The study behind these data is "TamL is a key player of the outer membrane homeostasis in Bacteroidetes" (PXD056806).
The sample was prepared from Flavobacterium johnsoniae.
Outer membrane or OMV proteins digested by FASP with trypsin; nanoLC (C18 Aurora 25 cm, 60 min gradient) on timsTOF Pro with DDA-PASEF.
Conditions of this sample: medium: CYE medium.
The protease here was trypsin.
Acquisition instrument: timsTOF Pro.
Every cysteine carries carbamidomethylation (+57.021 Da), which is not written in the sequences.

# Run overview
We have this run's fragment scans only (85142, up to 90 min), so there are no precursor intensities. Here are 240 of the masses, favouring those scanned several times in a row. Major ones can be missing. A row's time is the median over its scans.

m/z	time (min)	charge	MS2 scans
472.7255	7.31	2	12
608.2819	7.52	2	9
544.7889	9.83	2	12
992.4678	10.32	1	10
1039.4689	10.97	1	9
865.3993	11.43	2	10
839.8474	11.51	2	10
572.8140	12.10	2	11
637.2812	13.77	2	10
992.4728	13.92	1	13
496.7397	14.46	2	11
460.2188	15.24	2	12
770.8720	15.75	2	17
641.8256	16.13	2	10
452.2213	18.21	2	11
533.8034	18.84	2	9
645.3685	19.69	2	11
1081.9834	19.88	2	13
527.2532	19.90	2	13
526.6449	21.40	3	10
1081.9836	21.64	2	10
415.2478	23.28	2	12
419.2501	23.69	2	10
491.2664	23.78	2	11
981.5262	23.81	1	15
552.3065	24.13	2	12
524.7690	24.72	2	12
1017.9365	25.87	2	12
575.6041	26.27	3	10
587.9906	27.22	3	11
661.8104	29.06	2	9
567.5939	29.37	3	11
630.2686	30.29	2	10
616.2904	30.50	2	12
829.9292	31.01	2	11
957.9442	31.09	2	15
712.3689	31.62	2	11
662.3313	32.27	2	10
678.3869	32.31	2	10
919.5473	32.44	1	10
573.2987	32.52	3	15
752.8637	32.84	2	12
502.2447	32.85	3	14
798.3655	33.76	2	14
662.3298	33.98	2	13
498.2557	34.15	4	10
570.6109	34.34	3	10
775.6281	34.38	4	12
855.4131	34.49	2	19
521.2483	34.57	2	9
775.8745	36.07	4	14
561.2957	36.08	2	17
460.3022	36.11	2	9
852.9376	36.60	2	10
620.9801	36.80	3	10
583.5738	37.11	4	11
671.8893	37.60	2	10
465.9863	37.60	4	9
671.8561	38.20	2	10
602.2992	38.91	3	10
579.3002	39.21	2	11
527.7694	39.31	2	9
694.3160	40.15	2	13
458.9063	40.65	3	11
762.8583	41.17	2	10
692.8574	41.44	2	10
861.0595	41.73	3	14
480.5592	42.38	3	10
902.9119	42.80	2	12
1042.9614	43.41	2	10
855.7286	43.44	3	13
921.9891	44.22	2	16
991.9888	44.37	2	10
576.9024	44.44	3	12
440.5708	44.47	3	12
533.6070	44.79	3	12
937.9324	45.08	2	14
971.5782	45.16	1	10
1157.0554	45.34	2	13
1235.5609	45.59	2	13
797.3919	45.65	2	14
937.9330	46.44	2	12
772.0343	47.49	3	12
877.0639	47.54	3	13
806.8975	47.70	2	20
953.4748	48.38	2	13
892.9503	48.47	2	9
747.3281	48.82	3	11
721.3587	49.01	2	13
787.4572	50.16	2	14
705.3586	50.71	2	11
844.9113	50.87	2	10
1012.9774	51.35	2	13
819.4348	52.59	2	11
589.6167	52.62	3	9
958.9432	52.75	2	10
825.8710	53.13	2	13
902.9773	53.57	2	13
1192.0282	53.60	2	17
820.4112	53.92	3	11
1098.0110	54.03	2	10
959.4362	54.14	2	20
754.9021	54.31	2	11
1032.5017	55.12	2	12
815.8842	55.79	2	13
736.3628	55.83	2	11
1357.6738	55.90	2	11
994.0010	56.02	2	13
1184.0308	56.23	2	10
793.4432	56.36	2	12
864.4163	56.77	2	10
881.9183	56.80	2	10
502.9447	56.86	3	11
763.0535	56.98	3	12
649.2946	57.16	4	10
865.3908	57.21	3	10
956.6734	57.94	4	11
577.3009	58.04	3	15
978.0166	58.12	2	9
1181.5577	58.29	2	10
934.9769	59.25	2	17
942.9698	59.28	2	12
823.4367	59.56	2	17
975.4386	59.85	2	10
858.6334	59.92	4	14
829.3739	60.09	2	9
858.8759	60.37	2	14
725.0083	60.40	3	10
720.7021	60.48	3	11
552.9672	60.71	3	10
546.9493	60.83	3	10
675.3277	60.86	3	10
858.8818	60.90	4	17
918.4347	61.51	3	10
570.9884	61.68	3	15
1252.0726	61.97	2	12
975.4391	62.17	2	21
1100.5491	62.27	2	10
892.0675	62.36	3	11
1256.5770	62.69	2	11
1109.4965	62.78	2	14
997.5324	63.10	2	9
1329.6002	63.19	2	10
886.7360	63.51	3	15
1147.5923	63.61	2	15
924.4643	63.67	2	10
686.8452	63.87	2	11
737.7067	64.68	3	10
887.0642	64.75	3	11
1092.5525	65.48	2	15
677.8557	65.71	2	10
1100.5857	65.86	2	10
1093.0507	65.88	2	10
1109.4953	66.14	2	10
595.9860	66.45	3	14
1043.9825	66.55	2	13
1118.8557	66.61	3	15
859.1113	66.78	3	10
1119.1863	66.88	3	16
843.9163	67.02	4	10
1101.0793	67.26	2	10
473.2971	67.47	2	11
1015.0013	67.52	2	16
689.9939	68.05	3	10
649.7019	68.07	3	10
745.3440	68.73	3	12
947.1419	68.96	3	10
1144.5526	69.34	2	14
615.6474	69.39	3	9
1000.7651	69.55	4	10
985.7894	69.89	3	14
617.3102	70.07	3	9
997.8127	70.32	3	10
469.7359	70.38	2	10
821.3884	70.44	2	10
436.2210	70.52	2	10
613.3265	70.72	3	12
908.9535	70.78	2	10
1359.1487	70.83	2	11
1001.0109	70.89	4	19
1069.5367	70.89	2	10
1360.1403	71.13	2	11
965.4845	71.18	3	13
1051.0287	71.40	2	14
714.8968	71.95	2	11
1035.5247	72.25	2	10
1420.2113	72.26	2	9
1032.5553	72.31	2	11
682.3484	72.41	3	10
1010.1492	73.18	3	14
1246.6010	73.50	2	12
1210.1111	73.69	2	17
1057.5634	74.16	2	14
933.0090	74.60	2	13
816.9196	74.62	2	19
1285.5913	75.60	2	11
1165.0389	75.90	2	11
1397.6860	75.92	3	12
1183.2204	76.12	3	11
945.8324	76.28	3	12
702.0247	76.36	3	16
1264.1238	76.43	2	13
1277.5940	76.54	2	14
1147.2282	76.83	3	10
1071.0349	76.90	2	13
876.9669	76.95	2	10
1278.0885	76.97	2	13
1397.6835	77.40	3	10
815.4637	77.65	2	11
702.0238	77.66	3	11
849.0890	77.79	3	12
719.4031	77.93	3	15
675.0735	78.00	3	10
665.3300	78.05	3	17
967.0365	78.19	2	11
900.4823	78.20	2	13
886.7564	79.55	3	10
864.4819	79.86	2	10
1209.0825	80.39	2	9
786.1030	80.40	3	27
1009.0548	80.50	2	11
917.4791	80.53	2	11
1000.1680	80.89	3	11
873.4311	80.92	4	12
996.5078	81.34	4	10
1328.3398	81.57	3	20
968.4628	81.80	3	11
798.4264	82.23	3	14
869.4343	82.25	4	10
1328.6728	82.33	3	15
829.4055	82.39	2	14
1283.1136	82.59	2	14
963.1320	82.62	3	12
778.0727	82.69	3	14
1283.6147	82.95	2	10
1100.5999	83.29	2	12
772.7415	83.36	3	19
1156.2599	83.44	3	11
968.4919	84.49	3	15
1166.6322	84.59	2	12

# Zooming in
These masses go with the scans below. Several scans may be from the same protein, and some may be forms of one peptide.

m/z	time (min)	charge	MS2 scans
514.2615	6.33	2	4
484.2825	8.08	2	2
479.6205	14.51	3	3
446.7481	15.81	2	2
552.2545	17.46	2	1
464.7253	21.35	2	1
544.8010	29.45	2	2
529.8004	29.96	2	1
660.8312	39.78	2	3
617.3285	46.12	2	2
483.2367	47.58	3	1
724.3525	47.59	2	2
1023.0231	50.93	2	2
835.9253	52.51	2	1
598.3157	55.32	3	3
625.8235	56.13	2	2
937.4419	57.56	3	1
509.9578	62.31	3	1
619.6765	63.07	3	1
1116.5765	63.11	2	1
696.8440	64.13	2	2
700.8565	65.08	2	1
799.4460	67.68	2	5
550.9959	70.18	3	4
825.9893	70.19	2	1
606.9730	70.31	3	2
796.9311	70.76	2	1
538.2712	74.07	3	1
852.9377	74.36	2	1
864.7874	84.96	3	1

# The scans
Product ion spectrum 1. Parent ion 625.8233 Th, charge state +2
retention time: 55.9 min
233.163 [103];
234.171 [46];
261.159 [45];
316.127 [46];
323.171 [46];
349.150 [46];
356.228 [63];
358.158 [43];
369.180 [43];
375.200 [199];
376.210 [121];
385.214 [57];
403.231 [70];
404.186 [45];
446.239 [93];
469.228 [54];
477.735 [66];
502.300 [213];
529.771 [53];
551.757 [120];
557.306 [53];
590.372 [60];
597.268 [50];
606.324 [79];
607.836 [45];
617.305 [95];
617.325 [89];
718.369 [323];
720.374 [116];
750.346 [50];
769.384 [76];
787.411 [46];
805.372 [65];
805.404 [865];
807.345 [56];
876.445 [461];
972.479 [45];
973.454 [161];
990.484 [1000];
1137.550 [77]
ID: LFNASTDVLDR, 0.99
Protein: TonB-linked outer membrane protein, SusC/RagA family (SAMN05444388_11728, A0A1M5VF23)
Identified fragments: 403.231 is y3 +LDR, 502.300 is y4 +V, 617.325 is y5 +D, 718.369 is y6 +T, 805.404 is y7 +S, 876.445 is y8 +A, 990.484 is y9 +N, 1137.550 is y10 +F, 261.159 is b2 +LF, 375.200 is b3 +N, 446.239 is b4 +A, 385.214 is y3-18, 972.479 is y9-18, 973.454 is y9-17, 233.163 is a2, 617.305 is p-17^2+

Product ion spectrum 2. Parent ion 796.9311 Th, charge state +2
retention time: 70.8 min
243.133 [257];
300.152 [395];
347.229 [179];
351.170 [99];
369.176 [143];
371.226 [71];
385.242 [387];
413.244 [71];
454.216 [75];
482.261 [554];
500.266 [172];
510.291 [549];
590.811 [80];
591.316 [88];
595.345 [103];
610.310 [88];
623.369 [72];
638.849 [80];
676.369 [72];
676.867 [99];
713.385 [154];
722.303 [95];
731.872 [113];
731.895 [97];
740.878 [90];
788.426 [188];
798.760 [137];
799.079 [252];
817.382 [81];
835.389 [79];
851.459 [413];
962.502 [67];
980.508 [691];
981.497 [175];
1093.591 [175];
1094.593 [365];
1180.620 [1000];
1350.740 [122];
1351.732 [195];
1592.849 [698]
ID: IEGLSIENNIYSIK, 0.99
Protein: GCN5-related N-acetyltransferase (Fjoh_4884, A5FA95)
Identified fragments: 347.229 is y3 +SIK, 510.291 is y4 +Y, 623.369 is y5 +I, 851.459 is y7 +NN, 980.508 is y8 +E, 1093.591 is y9 +I, 1180.620 is y10 +S, 590.811 is y10^2+, 1350.740 is y12 +GL, 243.133 is b2 +IE, 300.152 is b3 +G, 413.244 is b4 +L, 500.266 is b5 +S, 962.502 is y8-18, 638.849 is y11-17^2+, 731.872 is y13-17^2+, 482.261 is b5-18, 595.345 is b6-18, 385.242 is a4, 788.426 is p-17^2+, 1592.849 is p, 371.226 is internal-GLSI, 591.316 is y10^2+ M+1, 1351.732 is y12 M+1

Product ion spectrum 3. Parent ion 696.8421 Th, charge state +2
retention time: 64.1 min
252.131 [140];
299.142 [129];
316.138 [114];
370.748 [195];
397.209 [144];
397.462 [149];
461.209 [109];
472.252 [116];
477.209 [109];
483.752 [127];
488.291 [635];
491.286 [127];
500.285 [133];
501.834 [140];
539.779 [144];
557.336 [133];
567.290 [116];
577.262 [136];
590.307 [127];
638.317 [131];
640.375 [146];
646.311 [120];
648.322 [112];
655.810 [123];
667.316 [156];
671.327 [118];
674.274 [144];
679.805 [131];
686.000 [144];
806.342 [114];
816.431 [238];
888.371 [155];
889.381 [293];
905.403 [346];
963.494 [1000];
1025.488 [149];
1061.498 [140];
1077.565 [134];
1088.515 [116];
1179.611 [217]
ID: VDTNFDNVPMLK, 0.90
Protein: GCN5-related N-acetyltransferase (Fjoh_4884, A5FA95)
Identified fragments: 488.291 is y4, 816.431 is y7 +DNV, 963.494 is y8 +F, 577.262 is b5, 905.403 is b8 +DNV, 674.274 is b6-18, 888.371 is b8-17

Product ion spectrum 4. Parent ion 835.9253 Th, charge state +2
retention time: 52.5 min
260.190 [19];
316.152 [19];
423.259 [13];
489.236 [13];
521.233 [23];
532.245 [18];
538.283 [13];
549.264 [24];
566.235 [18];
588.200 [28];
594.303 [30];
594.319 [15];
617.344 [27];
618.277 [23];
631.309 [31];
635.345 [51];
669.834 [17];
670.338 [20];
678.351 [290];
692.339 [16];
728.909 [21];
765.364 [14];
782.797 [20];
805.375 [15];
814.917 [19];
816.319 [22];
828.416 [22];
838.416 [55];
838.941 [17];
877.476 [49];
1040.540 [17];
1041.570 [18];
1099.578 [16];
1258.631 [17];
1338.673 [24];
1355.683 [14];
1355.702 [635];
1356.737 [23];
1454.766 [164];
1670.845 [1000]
ID: TDVPAFYNKPDYIK, 0.99
Protein: Ferrochelatase (hemH, A5FLE0)
Identified fragments: 423.259 is y3 +YIK, 538.283 is y4 +D, 635.345 is y5 +P, 877.476 is y7 +NK, 1040.540 is y8 +Y, 594.303 is y9^2+ +F, 1258.631 is y10 +A, 1355.702 is y11 +P, 678.351 is y11^2+, 1454.766 is y12 +V, 316.152 is b3 +TDV, 631.309 is b6 +PAF, 1338.673 is y11-17, 669.834 is y11-17^2+, 1670.845 is p, 489.236 is internal-PDYI, 670.338 is y11-17^2+ M+1

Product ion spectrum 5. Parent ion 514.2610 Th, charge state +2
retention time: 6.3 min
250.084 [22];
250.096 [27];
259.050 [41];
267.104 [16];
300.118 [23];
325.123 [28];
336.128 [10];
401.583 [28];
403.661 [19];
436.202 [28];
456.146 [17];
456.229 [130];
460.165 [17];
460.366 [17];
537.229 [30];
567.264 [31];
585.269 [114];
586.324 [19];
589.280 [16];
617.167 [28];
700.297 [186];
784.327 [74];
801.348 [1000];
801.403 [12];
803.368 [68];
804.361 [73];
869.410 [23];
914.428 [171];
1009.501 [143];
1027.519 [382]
ID: IITDEHSGR, 0.99
Protein: C4-type zinc ribbon domain-containing protein (SAMN05444388_103218, A0A1M7DL79)
Identified fragments: 456.229 is y4, 585.269 is y5 +E, 700.297 is y6 +D, 801.348 is y7 +T, 914.428 is y8 +I, 567.264 is y5-18

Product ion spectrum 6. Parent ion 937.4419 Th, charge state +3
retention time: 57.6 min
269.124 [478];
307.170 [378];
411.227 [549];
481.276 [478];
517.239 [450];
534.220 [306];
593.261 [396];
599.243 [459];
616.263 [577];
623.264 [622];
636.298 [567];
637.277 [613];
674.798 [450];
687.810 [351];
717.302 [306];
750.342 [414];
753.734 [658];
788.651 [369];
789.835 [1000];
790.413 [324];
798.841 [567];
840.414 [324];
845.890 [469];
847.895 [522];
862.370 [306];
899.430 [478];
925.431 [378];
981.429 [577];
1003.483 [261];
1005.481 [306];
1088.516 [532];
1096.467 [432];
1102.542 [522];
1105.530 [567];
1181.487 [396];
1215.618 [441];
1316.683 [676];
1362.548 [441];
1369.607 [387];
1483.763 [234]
ID: QAFSTTNETNSQGQTIVYDNSLTYK, 0.90
Protein: TonB-linked outer membrane protein, SusC/RagA family (SAMN05444388_11728, A0A1M5VF23)
Identified fragments: 411.227 is y3 +TYK, 840.414 is y7, 1003.483 is y8 +Y, 1102.542 is y9 +V, 1215.618 is y10 +I, 1316.683 is y11 +T, 636.298 is b6, 750.342 is b7 +N, 1181.487 is b11, 1483.763 is y13-18, 517.239 is b5-18, 862.370 is b8-17

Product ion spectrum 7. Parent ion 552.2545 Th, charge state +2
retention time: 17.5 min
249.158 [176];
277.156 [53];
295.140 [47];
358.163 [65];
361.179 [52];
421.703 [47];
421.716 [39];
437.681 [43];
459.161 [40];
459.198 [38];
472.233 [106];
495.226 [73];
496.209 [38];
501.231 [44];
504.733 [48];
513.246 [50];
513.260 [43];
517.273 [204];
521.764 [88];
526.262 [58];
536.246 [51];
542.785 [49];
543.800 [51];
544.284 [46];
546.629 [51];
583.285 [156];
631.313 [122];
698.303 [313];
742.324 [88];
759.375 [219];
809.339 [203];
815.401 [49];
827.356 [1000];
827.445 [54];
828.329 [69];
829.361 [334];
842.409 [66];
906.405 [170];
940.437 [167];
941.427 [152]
ID: YIEDGSYTR, 0.99
Protein: TonB-linked outer membrane protein, SusC/RagA family (SAMN05444388_11728, A0A1M5VF23)
Identified fragments: 526.262 is y4, 583.285 is y5 +G, 698.303 is y6 +D, 827.356 is y7 +E, 940.437 is y8 +I, 277.156 is b2 +YI, 828.329 is b7, 809.339 is y7-18, 249.158 is a2, 358.163 is internal-IED

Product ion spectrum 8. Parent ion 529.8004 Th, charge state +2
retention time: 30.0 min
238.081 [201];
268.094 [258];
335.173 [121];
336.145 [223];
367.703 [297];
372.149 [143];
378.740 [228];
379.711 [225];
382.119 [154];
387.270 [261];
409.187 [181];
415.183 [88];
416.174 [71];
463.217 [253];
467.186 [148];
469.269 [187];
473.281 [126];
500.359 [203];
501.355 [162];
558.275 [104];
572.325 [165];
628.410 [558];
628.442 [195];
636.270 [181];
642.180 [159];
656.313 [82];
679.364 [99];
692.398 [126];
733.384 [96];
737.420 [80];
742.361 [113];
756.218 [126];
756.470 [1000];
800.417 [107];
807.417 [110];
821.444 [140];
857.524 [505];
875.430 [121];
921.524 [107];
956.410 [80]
ID: NSTQQLVLR, 0.99
Protein: GCN5-related N-acetyltransferase (Fjoh_4884, A5FA95)
Identified fragments: 387.270 is y3 +VLR, 500.359 is y4 +L, 628.410 is y5 +Q, 756.470 is y6 +Q, 378.740 is y6^2+, 857.524 is y7 +T

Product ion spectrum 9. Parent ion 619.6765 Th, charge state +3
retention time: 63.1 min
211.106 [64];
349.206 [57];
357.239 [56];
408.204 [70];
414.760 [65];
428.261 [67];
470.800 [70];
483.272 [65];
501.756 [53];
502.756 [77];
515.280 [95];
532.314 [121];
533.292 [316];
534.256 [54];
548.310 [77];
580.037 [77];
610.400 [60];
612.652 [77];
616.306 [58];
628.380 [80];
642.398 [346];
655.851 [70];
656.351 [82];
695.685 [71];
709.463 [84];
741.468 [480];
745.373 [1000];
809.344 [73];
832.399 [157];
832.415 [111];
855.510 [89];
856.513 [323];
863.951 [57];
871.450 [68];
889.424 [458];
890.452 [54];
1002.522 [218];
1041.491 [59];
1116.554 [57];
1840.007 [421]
ID: MKGVLLVNLGSPDSPTTK, 0.90
Protein: Ferrochelatase (hemH, A5FLE0)
Identified fragments: 349.206 is y3 +TTK, 533.292 is y5 +SP, 745.373 is y7 +PD, 832.399 is y8 +S, 889.424 is y9 +G, 1002.522 is y10 +L, 501.756 is y10^2+, 1116.554 is y11 +N, 642.398 is b6, 741.468 is b7 +V, 855.510 is b8 +N, 428.261 is b8^2+, 515.280 is y5-18, 655.851 is y13-18^2+, 656.351 is y13-17^2+, 548.310 is b11-17^2+

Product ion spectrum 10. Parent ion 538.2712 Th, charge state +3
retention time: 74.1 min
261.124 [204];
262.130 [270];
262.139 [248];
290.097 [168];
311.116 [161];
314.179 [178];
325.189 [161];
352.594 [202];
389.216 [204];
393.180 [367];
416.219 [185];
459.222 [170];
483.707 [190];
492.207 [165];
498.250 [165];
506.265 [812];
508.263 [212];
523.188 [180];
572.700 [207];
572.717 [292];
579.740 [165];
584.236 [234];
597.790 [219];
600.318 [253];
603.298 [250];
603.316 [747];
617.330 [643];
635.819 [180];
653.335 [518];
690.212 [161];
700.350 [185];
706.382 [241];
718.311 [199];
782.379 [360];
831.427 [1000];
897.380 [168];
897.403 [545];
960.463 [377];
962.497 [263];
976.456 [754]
ID: DVKPYLDEFLMDK, 0.99
Protein: Ferrochelatase (hemH, A5FLE0)
Identified fragments: 262.139 is y2 +DK, 393.180 is y3 +M, 506.265 is y4 +L, 653.335 is y5 +F, 782.379 is y6 +E, 897.403 is y7 +D, 603.316 is b5, 831.427 is b7 +LD, 416.219 is b7^2+, 960.463 is b8 +E, 325.189 is b3-18, 261.124 is internal-PY, 389.216 is internal-KPY

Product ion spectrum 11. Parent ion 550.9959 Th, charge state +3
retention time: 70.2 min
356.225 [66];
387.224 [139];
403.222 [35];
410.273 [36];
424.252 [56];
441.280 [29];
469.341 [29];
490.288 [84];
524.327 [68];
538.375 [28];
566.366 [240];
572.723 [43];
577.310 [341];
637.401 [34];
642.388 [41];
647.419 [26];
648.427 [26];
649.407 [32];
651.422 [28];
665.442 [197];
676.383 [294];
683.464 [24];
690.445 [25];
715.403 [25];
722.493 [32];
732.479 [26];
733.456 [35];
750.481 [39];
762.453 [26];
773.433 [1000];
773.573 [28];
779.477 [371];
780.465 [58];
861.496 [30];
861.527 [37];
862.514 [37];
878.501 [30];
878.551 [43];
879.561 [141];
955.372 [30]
ID: KVQPLVNVPVSLAMR, 0.99
Protein: Ferrochelatase (hemH, A5FLE0)
Identified fragments: 490.288 is y4, 577.310 is y5 +S, 676.383 is y6 +V, 773.433 is y7 +P, 387.224 is y7^2+, 356.225 is b3 +KVQ, 566.366 is b5 +PL, 665.442 is b6 +V, 779.477 is b7 +N, 878.551 is b8 +V, 647.419 is b6-18, 762.453 is b7-17, 861.527 is b8-17, 538.375 is a5

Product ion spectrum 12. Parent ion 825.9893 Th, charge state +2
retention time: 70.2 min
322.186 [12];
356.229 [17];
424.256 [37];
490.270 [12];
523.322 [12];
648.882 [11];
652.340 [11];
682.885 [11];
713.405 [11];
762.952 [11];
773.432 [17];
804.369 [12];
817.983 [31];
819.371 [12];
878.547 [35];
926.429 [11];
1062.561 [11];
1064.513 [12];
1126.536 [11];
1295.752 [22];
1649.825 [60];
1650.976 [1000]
The same neutral mass as scan 11, in a different charge state and at about the same time. Shared peaks include scan 11's b3, b8 and y7.
ID: KVQPLVNVPVSLAMR, 0.60
Protein: Ferrochelatase (hemH, A5FLE0), if the peptide is right
Identified fragments: 773.432 is y7, 1295.752 is y12, 356.229 is b3 +KVQ, 878.547 is b8, 1650.976 is p

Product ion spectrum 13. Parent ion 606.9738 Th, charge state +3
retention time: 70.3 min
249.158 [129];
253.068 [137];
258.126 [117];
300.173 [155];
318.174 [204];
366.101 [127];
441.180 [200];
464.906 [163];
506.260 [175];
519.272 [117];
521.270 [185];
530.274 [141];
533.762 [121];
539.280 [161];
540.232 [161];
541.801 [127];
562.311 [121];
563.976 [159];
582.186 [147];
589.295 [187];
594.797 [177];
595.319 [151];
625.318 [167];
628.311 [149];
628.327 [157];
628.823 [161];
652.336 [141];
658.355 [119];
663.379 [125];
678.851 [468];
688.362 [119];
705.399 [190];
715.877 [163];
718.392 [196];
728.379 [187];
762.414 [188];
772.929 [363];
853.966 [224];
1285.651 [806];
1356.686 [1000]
ID: FTDVPAFYN(+0.98)KPDYIK, 0.40
Protein: Ferrochelatase (hemH, A5FLE0), if the peptide is right
Identified fragments: 318.174 is y5^2+, 521.270 is y8^2+ +YN(+0.98)K, 594.797 is y9^2+ +F, 1356.686 is y11 +PA, 678.851 is y11^2+, 728.379 is y12^2+ +V

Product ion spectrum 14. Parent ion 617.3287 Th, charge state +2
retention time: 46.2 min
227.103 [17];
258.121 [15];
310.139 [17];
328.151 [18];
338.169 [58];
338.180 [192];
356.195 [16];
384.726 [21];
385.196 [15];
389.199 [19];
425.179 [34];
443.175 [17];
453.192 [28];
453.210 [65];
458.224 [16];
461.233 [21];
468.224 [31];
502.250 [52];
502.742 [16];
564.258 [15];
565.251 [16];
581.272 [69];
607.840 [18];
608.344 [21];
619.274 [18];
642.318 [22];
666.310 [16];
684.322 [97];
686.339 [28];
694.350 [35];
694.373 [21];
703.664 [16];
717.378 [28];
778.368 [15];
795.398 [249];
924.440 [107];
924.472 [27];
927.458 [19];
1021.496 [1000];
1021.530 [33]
ID: VIPETLQDYR, 0.99
Protein: RagB/SusD domain protein (Fjoh_4672, A5FAV5)
Identified fragments: 338.180 is y2 +YR, 453.210 is y3 +D, 581.272 is y4 +Q, 694.350 is y5 +L, 795.398 is y6 +T, 924.440 is y7 +E, 1021.496 is y8 +P, 778.368 is y6-17, 389.199 is y6-18^2+, 502.250 is y8-18^2+, 502.742 is y8-17^2+, 227.103 is internal-PE, 310.139 is internal-PET-18, 328.151 is internal-PET, 458.224 is internal-TLQD, 684.322 is internal-PETLQD

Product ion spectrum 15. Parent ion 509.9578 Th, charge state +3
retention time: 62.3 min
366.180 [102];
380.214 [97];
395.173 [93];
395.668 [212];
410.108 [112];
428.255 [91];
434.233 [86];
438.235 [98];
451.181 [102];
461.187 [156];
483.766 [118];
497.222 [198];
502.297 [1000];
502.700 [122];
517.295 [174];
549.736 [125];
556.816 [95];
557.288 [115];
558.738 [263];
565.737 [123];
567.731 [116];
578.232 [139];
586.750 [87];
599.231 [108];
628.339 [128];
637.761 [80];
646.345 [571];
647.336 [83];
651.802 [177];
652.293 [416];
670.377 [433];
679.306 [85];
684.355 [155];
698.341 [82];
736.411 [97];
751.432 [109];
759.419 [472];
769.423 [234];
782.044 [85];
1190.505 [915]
ID: LKGELEVIEEQIK, 0.90
Protein: C4-type zinc ribbon domain-containing protein (SAMN05444388_103218, A0A1M7DL79)
Identified fragments: 517.295 is y4, 646.345 is y5 +E, 759.419 is y6 +I, 380.214 is y6^2+, 428.255 is b4, 670.377 is b6 +LE, 628.339 is y5-18, 751.432 is b7-18

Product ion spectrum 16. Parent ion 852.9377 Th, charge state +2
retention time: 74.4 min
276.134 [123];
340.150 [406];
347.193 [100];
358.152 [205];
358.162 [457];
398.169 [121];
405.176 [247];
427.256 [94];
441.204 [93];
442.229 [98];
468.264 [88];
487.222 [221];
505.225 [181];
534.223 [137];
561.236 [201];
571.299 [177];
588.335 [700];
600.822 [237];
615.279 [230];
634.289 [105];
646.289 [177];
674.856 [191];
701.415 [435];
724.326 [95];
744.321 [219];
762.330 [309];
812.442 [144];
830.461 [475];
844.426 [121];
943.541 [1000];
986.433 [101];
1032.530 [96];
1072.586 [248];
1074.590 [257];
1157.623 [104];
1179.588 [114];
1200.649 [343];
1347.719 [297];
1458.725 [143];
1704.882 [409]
ID: EVEFQELEIQLAEK, 0.99
Protein: C4-type zinc ribbon domain-containing protein (SAMN05444388_103218, A0A1M7DL79)
Identified fragments: 347.193 is y3 +AEK, 588.335 is y5 +QL, 701.415 is y6 +I, 830.461 is y7 +E, 943.541 is y8 +L, 1072.586 is y9 +E, 1200.649 is y10 +Q, 600.822 is y10^2+, 1347.719 is y11 +F, 358.162 is b3 +EVE, 505.225 is b4 +F, 762.330 is b6 +QE, 571.299 is y5-17, 812.442 is y7-18, 1458.725 is y12-18, 340.150 is b3-18, 487.222 is b4-18, 615.279 is b5-18, 744.321 is b6-18, 986.433 is b8-18, 844.426 is p-17^2+, 276.134 is internal-FQ, 405.176 is internal-EFQ, 442.229 is internal-QLAE

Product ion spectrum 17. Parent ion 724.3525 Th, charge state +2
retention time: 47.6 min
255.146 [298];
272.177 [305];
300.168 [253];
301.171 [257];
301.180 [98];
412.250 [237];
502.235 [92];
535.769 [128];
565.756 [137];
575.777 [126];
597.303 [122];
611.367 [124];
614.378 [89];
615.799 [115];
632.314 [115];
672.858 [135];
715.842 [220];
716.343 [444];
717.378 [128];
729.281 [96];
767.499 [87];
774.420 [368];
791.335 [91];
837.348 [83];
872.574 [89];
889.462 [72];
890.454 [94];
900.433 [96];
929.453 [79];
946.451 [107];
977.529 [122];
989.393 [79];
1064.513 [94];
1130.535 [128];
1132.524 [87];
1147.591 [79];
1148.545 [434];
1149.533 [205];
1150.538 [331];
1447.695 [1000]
ID: WLSDGDYTVVHR, 0.90
Protein: GCN5-related N-acetyltransferase (Fjoh_4884, A5FA95)
Identified fragments: 611.367 is y5, 774.420 is y6 +Y, 889.462 is y7 +D, 1148.545 is y10 +SDG, 300.168 is b2 +WL, 502.235 is b4 +SD, 837.348 is b7 +GDY, 929.453 is y8-17, 1130.535 is y10-18, 272.177 is a2, 715.842 is p-17^2+

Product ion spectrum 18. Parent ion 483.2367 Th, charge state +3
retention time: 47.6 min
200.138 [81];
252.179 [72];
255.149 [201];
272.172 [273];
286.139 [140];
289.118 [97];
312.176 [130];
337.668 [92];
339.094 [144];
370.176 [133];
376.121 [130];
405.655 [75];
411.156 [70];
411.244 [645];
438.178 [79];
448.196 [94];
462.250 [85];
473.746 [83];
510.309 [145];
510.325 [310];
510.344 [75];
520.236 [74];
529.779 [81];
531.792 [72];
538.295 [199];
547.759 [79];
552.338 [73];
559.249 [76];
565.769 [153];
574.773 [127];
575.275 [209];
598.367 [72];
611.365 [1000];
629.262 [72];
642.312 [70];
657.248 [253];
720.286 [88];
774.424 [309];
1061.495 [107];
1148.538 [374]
The same neutral mass as scan 17, at another charge and at about the same time. Recurring here: that scan's y5, y6 and y10.
ID: WLSDGDYTVVHR, 0.99
Protein: GCN5-related N-acetyltransferase (Fjoh_4884, A5FA95)
Identified fragments: 312.176 is y2 +HR, 411.244 is y3 +V, 510.309 is y4 +V, 611.365 is y5 +T, 774.424 is y6 +Y, 473.746 is y8^2+ +GD, 1061.495 is y9 +D, 1148.538 is y10 +S, 574.773 is y10^2+, 559.249 is b5, 565.769 is y10-18^2+, 272.172 is a2

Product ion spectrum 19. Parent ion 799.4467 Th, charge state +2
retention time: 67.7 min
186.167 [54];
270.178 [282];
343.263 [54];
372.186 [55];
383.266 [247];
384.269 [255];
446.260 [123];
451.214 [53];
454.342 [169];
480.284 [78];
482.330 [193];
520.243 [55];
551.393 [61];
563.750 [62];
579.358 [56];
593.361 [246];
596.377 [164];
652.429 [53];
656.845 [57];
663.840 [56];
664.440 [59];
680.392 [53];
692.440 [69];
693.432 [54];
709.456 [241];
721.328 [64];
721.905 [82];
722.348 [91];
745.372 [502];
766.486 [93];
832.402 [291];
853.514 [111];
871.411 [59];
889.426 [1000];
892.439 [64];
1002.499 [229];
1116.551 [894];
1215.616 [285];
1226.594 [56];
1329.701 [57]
Compared with scan 9, the neutral mass is about 259.13 Da lighter. Shared peaks include scan 9's y7, y8, y9, y10 and y11. Moved by the same mass: that scan's b6 to 383.266 (b4 here), b7 to 482.330 (b5 here), b8 to 596.377 (b6 here).
ID: GVLLVNLGSPDSPTTK, 0.99
Protein: Ferrochelatase (hemH, A5FLE0)
Identified fragments: 446.260 is y4, 745.372 is y7 +PDS, 832.402 is y8 +S, 889.426 is y9 +G, 1002.499 is y10 +L, 1116.551 is y11 +N, 1215.616 is y12 +V, 270.178 is b3 +GVL, 383.266 is b4 +L, 482.330 is b5 +V, 596.377 is b6 +N, 709.456 is b7 +L, 766.486 is b8 +G, 853.514 is b9 +S, 871.411 is y9-18, 579.358 is b6-17, 692.440 is b7-17, 454.342 is a5, 372.186 is internal-NLGS

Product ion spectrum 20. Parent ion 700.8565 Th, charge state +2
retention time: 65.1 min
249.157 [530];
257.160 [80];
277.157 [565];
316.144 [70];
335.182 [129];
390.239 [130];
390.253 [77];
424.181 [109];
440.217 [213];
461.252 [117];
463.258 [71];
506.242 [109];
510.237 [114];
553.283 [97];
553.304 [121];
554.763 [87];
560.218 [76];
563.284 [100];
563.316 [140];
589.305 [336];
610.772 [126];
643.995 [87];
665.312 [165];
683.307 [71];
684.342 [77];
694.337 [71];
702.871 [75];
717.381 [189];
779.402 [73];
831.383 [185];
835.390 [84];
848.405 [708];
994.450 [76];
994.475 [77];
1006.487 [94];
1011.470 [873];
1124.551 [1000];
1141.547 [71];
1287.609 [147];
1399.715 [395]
ID: IYLYMQQWQK, 0.99
Protein: RagB/SusD domain protein (Fjoh_4672, A5FAV5)
Identified fragments: 461.252 is y3 +WQK, 589.305 is y4 +Q, 717.381 is y5 +Q, 848.405 is y6 +M, 1011.470 is y7 +Y, 506.242 is y7^2+, 1124.551 is y8 +L, 1287.609 is y9 +Y, 277.157 is b2 +IY, 390.239 is b3 +L, 553.304 is b4 +Y, 684.342 is b5 +M, 257.160 is y2-18, 831.383 is y6-17, 994.450 is y7-17, 249.157 is a2, 440.217 is internal-YLY

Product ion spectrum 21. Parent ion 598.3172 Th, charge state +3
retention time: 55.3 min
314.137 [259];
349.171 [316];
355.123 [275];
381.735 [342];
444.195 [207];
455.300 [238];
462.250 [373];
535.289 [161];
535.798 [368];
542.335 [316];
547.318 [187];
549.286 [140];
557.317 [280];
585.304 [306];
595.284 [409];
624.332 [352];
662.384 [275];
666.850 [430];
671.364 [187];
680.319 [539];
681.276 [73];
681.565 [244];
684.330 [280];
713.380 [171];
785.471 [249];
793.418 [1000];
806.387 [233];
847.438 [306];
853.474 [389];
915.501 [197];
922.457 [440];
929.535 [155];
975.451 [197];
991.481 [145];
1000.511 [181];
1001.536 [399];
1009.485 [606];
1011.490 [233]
ID: TKKPSELSELMSISDK, 0.99
Protein: UPF0246 protein Fjoh_4905 (Fjoh_4905, A5FA67)
Identified fragments: 349.171 is y3 +SDK, 462.250 is y4 +I, 549.286 is y5 +S, 680.319 is y6 +M, 793.418 is y7 +L, 922.457 is y8 +E, 1009.485 is y9 +S, 455.300 is b4, 542.335 is b5 +S, 671.364 is b6 +E, 1000.511 is b9 +LSE, 557.317 is b10^2+ +L, 991.481 is y9-18, 853.474 is b8-18, 314.137 is internal-PSE

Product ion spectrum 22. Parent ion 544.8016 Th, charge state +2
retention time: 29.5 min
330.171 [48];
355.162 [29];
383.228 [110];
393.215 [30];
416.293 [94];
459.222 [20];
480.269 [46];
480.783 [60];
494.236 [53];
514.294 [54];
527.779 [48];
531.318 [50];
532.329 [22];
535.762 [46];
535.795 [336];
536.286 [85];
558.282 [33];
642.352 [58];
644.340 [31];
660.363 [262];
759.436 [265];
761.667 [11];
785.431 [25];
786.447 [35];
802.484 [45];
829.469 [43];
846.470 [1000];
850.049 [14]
ID: ELSVEDKLR, 0.99
Protein: C4-type zinc ribbon domain-containing protein (SAMN05444388_103218, A0A1M7DL79)
Identified fragments: 416.293 is y3 +KLR, 531.318 is y4 +D, 660.363 is y5 +E, 759.436 is y6 +V, 846.470 is y7 +S, 330.171 is b3 +ELS, 558.282 is b5 +VE, 514.294 is y4-17, 642.352 is y5-18, 535.795 is p-18^2+, 536.286 is p-17^2+

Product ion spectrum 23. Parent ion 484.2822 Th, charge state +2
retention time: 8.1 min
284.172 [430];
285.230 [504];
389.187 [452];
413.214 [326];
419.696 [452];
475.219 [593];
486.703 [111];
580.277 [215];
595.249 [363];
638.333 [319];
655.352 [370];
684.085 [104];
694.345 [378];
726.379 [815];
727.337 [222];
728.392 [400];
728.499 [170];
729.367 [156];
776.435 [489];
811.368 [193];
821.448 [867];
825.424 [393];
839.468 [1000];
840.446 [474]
ID: KIAIEEHK, 0.99
Protein: C4-type zinc ribbon domain-containing protein (SAMN05444388_103218, A0A1M7DL79)
Identified fragments: 284.172 is y2 +HK, 413.214 is y3 +E, 655.352 is y5 +IE, 726.379 is y6 +A, 839.468 is y7 +I, 821.448 is b7, 285.230 is a3

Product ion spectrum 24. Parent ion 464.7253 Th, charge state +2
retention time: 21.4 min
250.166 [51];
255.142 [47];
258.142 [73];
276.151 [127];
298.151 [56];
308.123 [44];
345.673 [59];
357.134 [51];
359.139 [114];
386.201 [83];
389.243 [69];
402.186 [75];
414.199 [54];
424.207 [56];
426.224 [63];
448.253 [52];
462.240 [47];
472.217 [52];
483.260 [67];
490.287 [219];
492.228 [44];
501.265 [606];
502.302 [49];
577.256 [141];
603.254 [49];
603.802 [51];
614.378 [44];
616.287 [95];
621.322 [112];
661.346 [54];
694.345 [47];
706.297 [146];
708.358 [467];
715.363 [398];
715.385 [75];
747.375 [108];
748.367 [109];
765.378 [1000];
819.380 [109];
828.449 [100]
ID: YGSMTIEK, 0.99
Protein: Ferrochelatase (hemH, A5FLE0)
Identified fragments: 276.151 is y2 +EK, 389.243 is y3 +I, 490.287 is y4 +T, 621.322 is y5 +M, 708.358 is y6 +S, 765.378 is y7 +G, 308.123 is b3 +YGS, 258.142 is y2-18, 345.673 is y6-18^2+, 747.375 is y7-18

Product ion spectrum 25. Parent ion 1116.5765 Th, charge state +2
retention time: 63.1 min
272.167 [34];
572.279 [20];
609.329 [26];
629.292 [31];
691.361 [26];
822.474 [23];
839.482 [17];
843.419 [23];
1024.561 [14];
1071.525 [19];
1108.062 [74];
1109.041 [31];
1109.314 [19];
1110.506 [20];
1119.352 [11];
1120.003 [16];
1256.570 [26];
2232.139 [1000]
ID: QIVHTFLGQTYTLTQNDPR, 0.90
Protein: RagB/SusD domain protein (Fjoh_4672, A5FAV5)
Identified fragments: 272.167 is y2 +PR, 629.292 is y5 +QND, 843.419 is y7 +LT, 839.482 is b7, 1024.561 is b9 +GQ, 1108.062 is p-17^2+

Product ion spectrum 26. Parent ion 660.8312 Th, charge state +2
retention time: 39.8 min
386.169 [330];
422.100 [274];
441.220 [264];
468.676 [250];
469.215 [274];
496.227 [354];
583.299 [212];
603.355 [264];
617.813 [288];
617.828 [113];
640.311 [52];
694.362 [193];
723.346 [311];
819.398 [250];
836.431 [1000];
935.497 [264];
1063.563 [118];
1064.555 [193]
ID: QEGAVINTGFER, 0.90
Protein: TonB-linked outer membrane protein, SusC/RagA family (SAMN05444388_11728, A0A1M5VF23)
Identified fragments: 723.346 is y6, 836.431 is y7 +I, 935.497 is y8 +V, 1063.563 is y10 +GA, 386.169 is b4, 819.398 is y7-17, 694.362 is b7-18

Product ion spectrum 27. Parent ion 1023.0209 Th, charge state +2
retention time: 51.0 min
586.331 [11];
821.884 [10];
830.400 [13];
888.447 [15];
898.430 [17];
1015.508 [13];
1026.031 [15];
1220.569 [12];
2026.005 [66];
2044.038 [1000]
ID: no confident match

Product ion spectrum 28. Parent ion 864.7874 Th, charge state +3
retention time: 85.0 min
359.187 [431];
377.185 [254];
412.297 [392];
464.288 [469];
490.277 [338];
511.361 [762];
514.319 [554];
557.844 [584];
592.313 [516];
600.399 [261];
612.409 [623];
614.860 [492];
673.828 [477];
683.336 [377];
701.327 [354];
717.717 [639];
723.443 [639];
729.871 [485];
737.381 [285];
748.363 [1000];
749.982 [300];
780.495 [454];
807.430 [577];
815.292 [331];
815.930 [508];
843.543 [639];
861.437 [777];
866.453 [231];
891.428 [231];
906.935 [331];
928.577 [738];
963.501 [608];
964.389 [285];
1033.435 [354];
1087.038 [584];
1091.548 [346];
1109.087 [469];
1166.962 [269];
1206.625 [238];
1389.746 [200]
ID: KLAVVTPAFVSDCLETLEEIAMR, 0.99
Protein: Ferrochelatase (hemH, A5FLE0)
Identified fragments: 490.277 is y4, 748.363 is y6 +EE, 861.437 is y7 +L, 1091.548 is y9 +ET, 906.935 is y15^2+, 412.297 is b4, 511.361 is b5 +V, 612.409 is b6 +T, 780.495 is b8 +PA, 464.288 is b9^2+ +F, 614.860 is b12^2+ +VSD, 815.930 is b15^2+ +CLE, 866.453 is b16^2+ +T, 359.187 is y3-18, 673.828 is y11-18^2+, 807.430 is b15-17^2+

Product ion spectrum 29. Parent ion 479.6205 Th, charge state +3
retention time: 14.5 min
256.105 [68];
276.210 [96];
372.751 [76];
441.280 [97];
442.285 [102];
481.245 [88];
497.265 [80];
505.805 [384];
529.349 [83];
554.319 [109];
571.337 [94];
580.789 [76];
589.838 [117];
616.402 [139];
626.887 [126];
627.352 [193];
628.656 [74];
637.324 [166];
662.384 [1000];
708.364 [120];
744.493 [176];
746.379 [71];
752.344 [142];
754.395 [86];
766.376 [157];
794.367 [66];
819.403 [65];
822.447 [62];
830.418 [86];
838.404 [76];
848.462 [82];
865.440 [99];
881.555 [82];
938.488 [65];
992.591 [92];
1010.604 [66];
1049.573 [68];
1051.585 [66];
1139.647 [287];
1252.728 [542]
ID: IAIEEHKEVIKK, 0.99
Protein: C4-type zinc ribbon domain-containing protein (SAMN05444388_103218, A0A1M7DL79)
Identified fragments: 616.402 is y5, 744.493 is y6 +K, 372.751 is y6^2+, 881.555 is y7 +H, 441.280 is y7^2+, 1010.604 is y8 +E, 505.805 is y8^2+, 1139.647 is y9 +E, 1252.728 is y10 +I, 662.384 is y11^2+ +A, 1049.573 is b9, 992.591 is y8-18

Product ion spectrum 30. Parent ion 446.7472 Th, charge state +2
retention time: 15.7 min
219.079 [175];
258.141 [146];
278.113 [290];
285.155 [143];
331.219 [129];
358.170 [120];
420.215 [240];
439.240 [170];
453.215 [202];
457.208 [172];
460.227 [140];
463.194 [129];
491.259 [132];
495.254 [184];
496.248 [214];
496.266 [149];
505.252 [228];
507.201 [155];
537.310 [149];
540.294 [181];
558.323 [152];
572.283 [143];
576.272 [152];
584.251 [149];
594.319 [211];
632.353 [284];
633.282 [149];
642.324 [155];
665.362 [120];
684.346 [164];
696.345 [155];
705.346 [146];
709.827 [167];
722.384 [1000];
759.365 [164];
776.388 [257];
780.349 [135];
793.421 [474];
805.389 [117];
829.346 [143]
ID: VANLGYQK, 0.95
Protein: TonB-linked outer membrane protein, SusC/RagA family (SAMN05444388_11728, A0A1M5VF23)
Identified fragments: 495.254 is y4, 722.384 is y6 +NL, 793.421 is y7 +A, 285.155 is b3 +VAN, 258.141 is y2-17, 705.346 is y6-17, 776.388 is y7-17

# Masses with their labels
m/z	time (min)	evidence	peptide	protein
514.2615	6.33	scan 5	IITDEHSGR	C4-type zinc ribbon domain-containing protein (A0A1M7DL79)
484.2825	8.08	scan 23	KIAIEEHK	C4-type zinc ribbon domain-containing protein (A0A1M7DL79)
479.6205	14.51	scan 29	IAIEEHKEVIKK	C4-type zinc ribbon domain-containing protein (A0A1M7DL79)
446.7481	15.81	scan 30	VANLGYQK	TonB-linked outer membrane protein, SusC/RagA family (A0A1M5VF23)
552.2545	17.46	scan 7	YIEDGSYTR	TonB-linked outer membrane protein, SusC/RagA family (A0A1M5VF23)
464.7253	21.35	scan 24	YGSMTIEK	hemH
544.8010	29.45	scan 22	ELSVEDKLR	C4-type zinc ribbon domain-containing protein (A0A1M7DL79)
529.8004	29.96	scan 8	NSTQQLVLR	GCN5-related N-acetyltransferase (A5FA95)
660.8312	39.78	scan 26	QEGAVINTGFER	TonB-linked outer membrane protein, SusC/RagA family (A0A1M5VF23)
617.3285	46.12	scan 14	VIPETLQDYR	RagB/SusD domain protein (A5FAV5)
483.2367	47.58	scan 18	WLSDGDYTVVHR	GCN5-related N-acetyltransferase (A5FA95)
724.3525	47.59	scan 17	WLSDGDYTVVHR	GCN5-related N-acetyltransferase (A5FA95)
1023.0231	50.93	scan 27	unknown	-
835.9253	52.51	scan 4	TDVPAFYNKPDYIK	hemH
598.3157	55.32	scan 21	TKKPSELSELMSISDK	Fjoh_4905
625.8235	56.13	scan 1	LFNASTDVLDR	TonB-linked outer membrane protein, SusC/RagA family (A0A1M5VF23)
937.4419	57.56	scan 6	QAFSTTNETNSQGQTIVYDNSLTYK	TonB-linked outer membrane protein, SusC/RagA family (A0A1M5VF23)
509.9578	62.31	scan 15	LKGELEVIEEQIK	C4-type zinc ribbon domain-containing protein (A0A1M7DL79)
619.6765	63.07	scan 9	MKGVLLVNLGSPDSPTTK	hemH
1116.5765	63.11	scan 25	QIVHTFLGQTYTLTQNDPR	RagB/SusD domain protein (A5FAV5)
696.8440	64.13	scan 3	VDTNFDNVPMLK	GCN5-related N-acetyltransferase (A5FA95)
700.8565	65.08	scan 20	IYLYMQQWQK	RagB/SusD domain protein (A5FAV5)
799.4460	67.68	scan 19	GVLLVNLGSPDSPTTK	hemH
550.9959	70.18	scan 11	KVQPLVNVPVSLAMR	hemH
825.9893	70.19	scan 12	KVQPLVNVPVSLAMR (uncertain)	hemH, if the peptide is right
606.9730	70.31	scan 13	FTDVPAFYN(+0.98)KPDYIK (only a guess)	hemH, if the peptide is right
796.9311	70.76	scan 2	IEGLSIENNIYSIK	GCN5-related N-acetyltransferase (A5FA95)
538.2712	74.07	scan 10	DVKPYLDEFLMDK	hemH
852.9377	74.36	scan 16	EVEFQELEIQLAEK	C4-type zinc ribbon domain-containing protein (A0A1M7DL79)
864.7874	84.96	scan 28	KLAVVTPAFVSDCLETLEEIAMR	hemH

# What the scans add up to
- Scans 1, 6, 7, 26 and 30: 5 peptides of TonB-linked outer membrane protein, SusC/RagA family (SAMN05444388_11728, A0A1M5VF23). These scans cover residues 316-327, 404-411, 461-485, 877-887 and 919-927 of its 1002 residues.
- Scans 2, 3, 8, 17 and 18: 4 peptides of GCN5-related N-acetyltransferase (Fjoh_4884, A5FA95). These scans cover residues 2-10, 88-99 and 119-144 of its 172 residues.
- Scans 4, 9, 10, 11, 19, 24 and 28: 7 peptides of Ferrochelatase (hemH, A5FLE0). These scans cover residues 1-31, 82-104, 152-165 and 277-299 of its 337 residues. Scans 12 and 13 may belong here too.
- Scans 5, 15, 16, 22, 23 and 29: 6 peptides of C4-type zinc ribbon domain-containing protein (SAMN05444388_103218, A0A1M7DL79). These scans cover residues 6-14, 57-69, 72-84, 104-117 and 229-237 of its 259 residues.
- Scans 14, 20 and 25: 3 peptides of RagB/SusD domain protein (Fjoh_4672, A5FAV5). These scans cover residues 32-41, 222-231 and 406-424 of its 440 residues.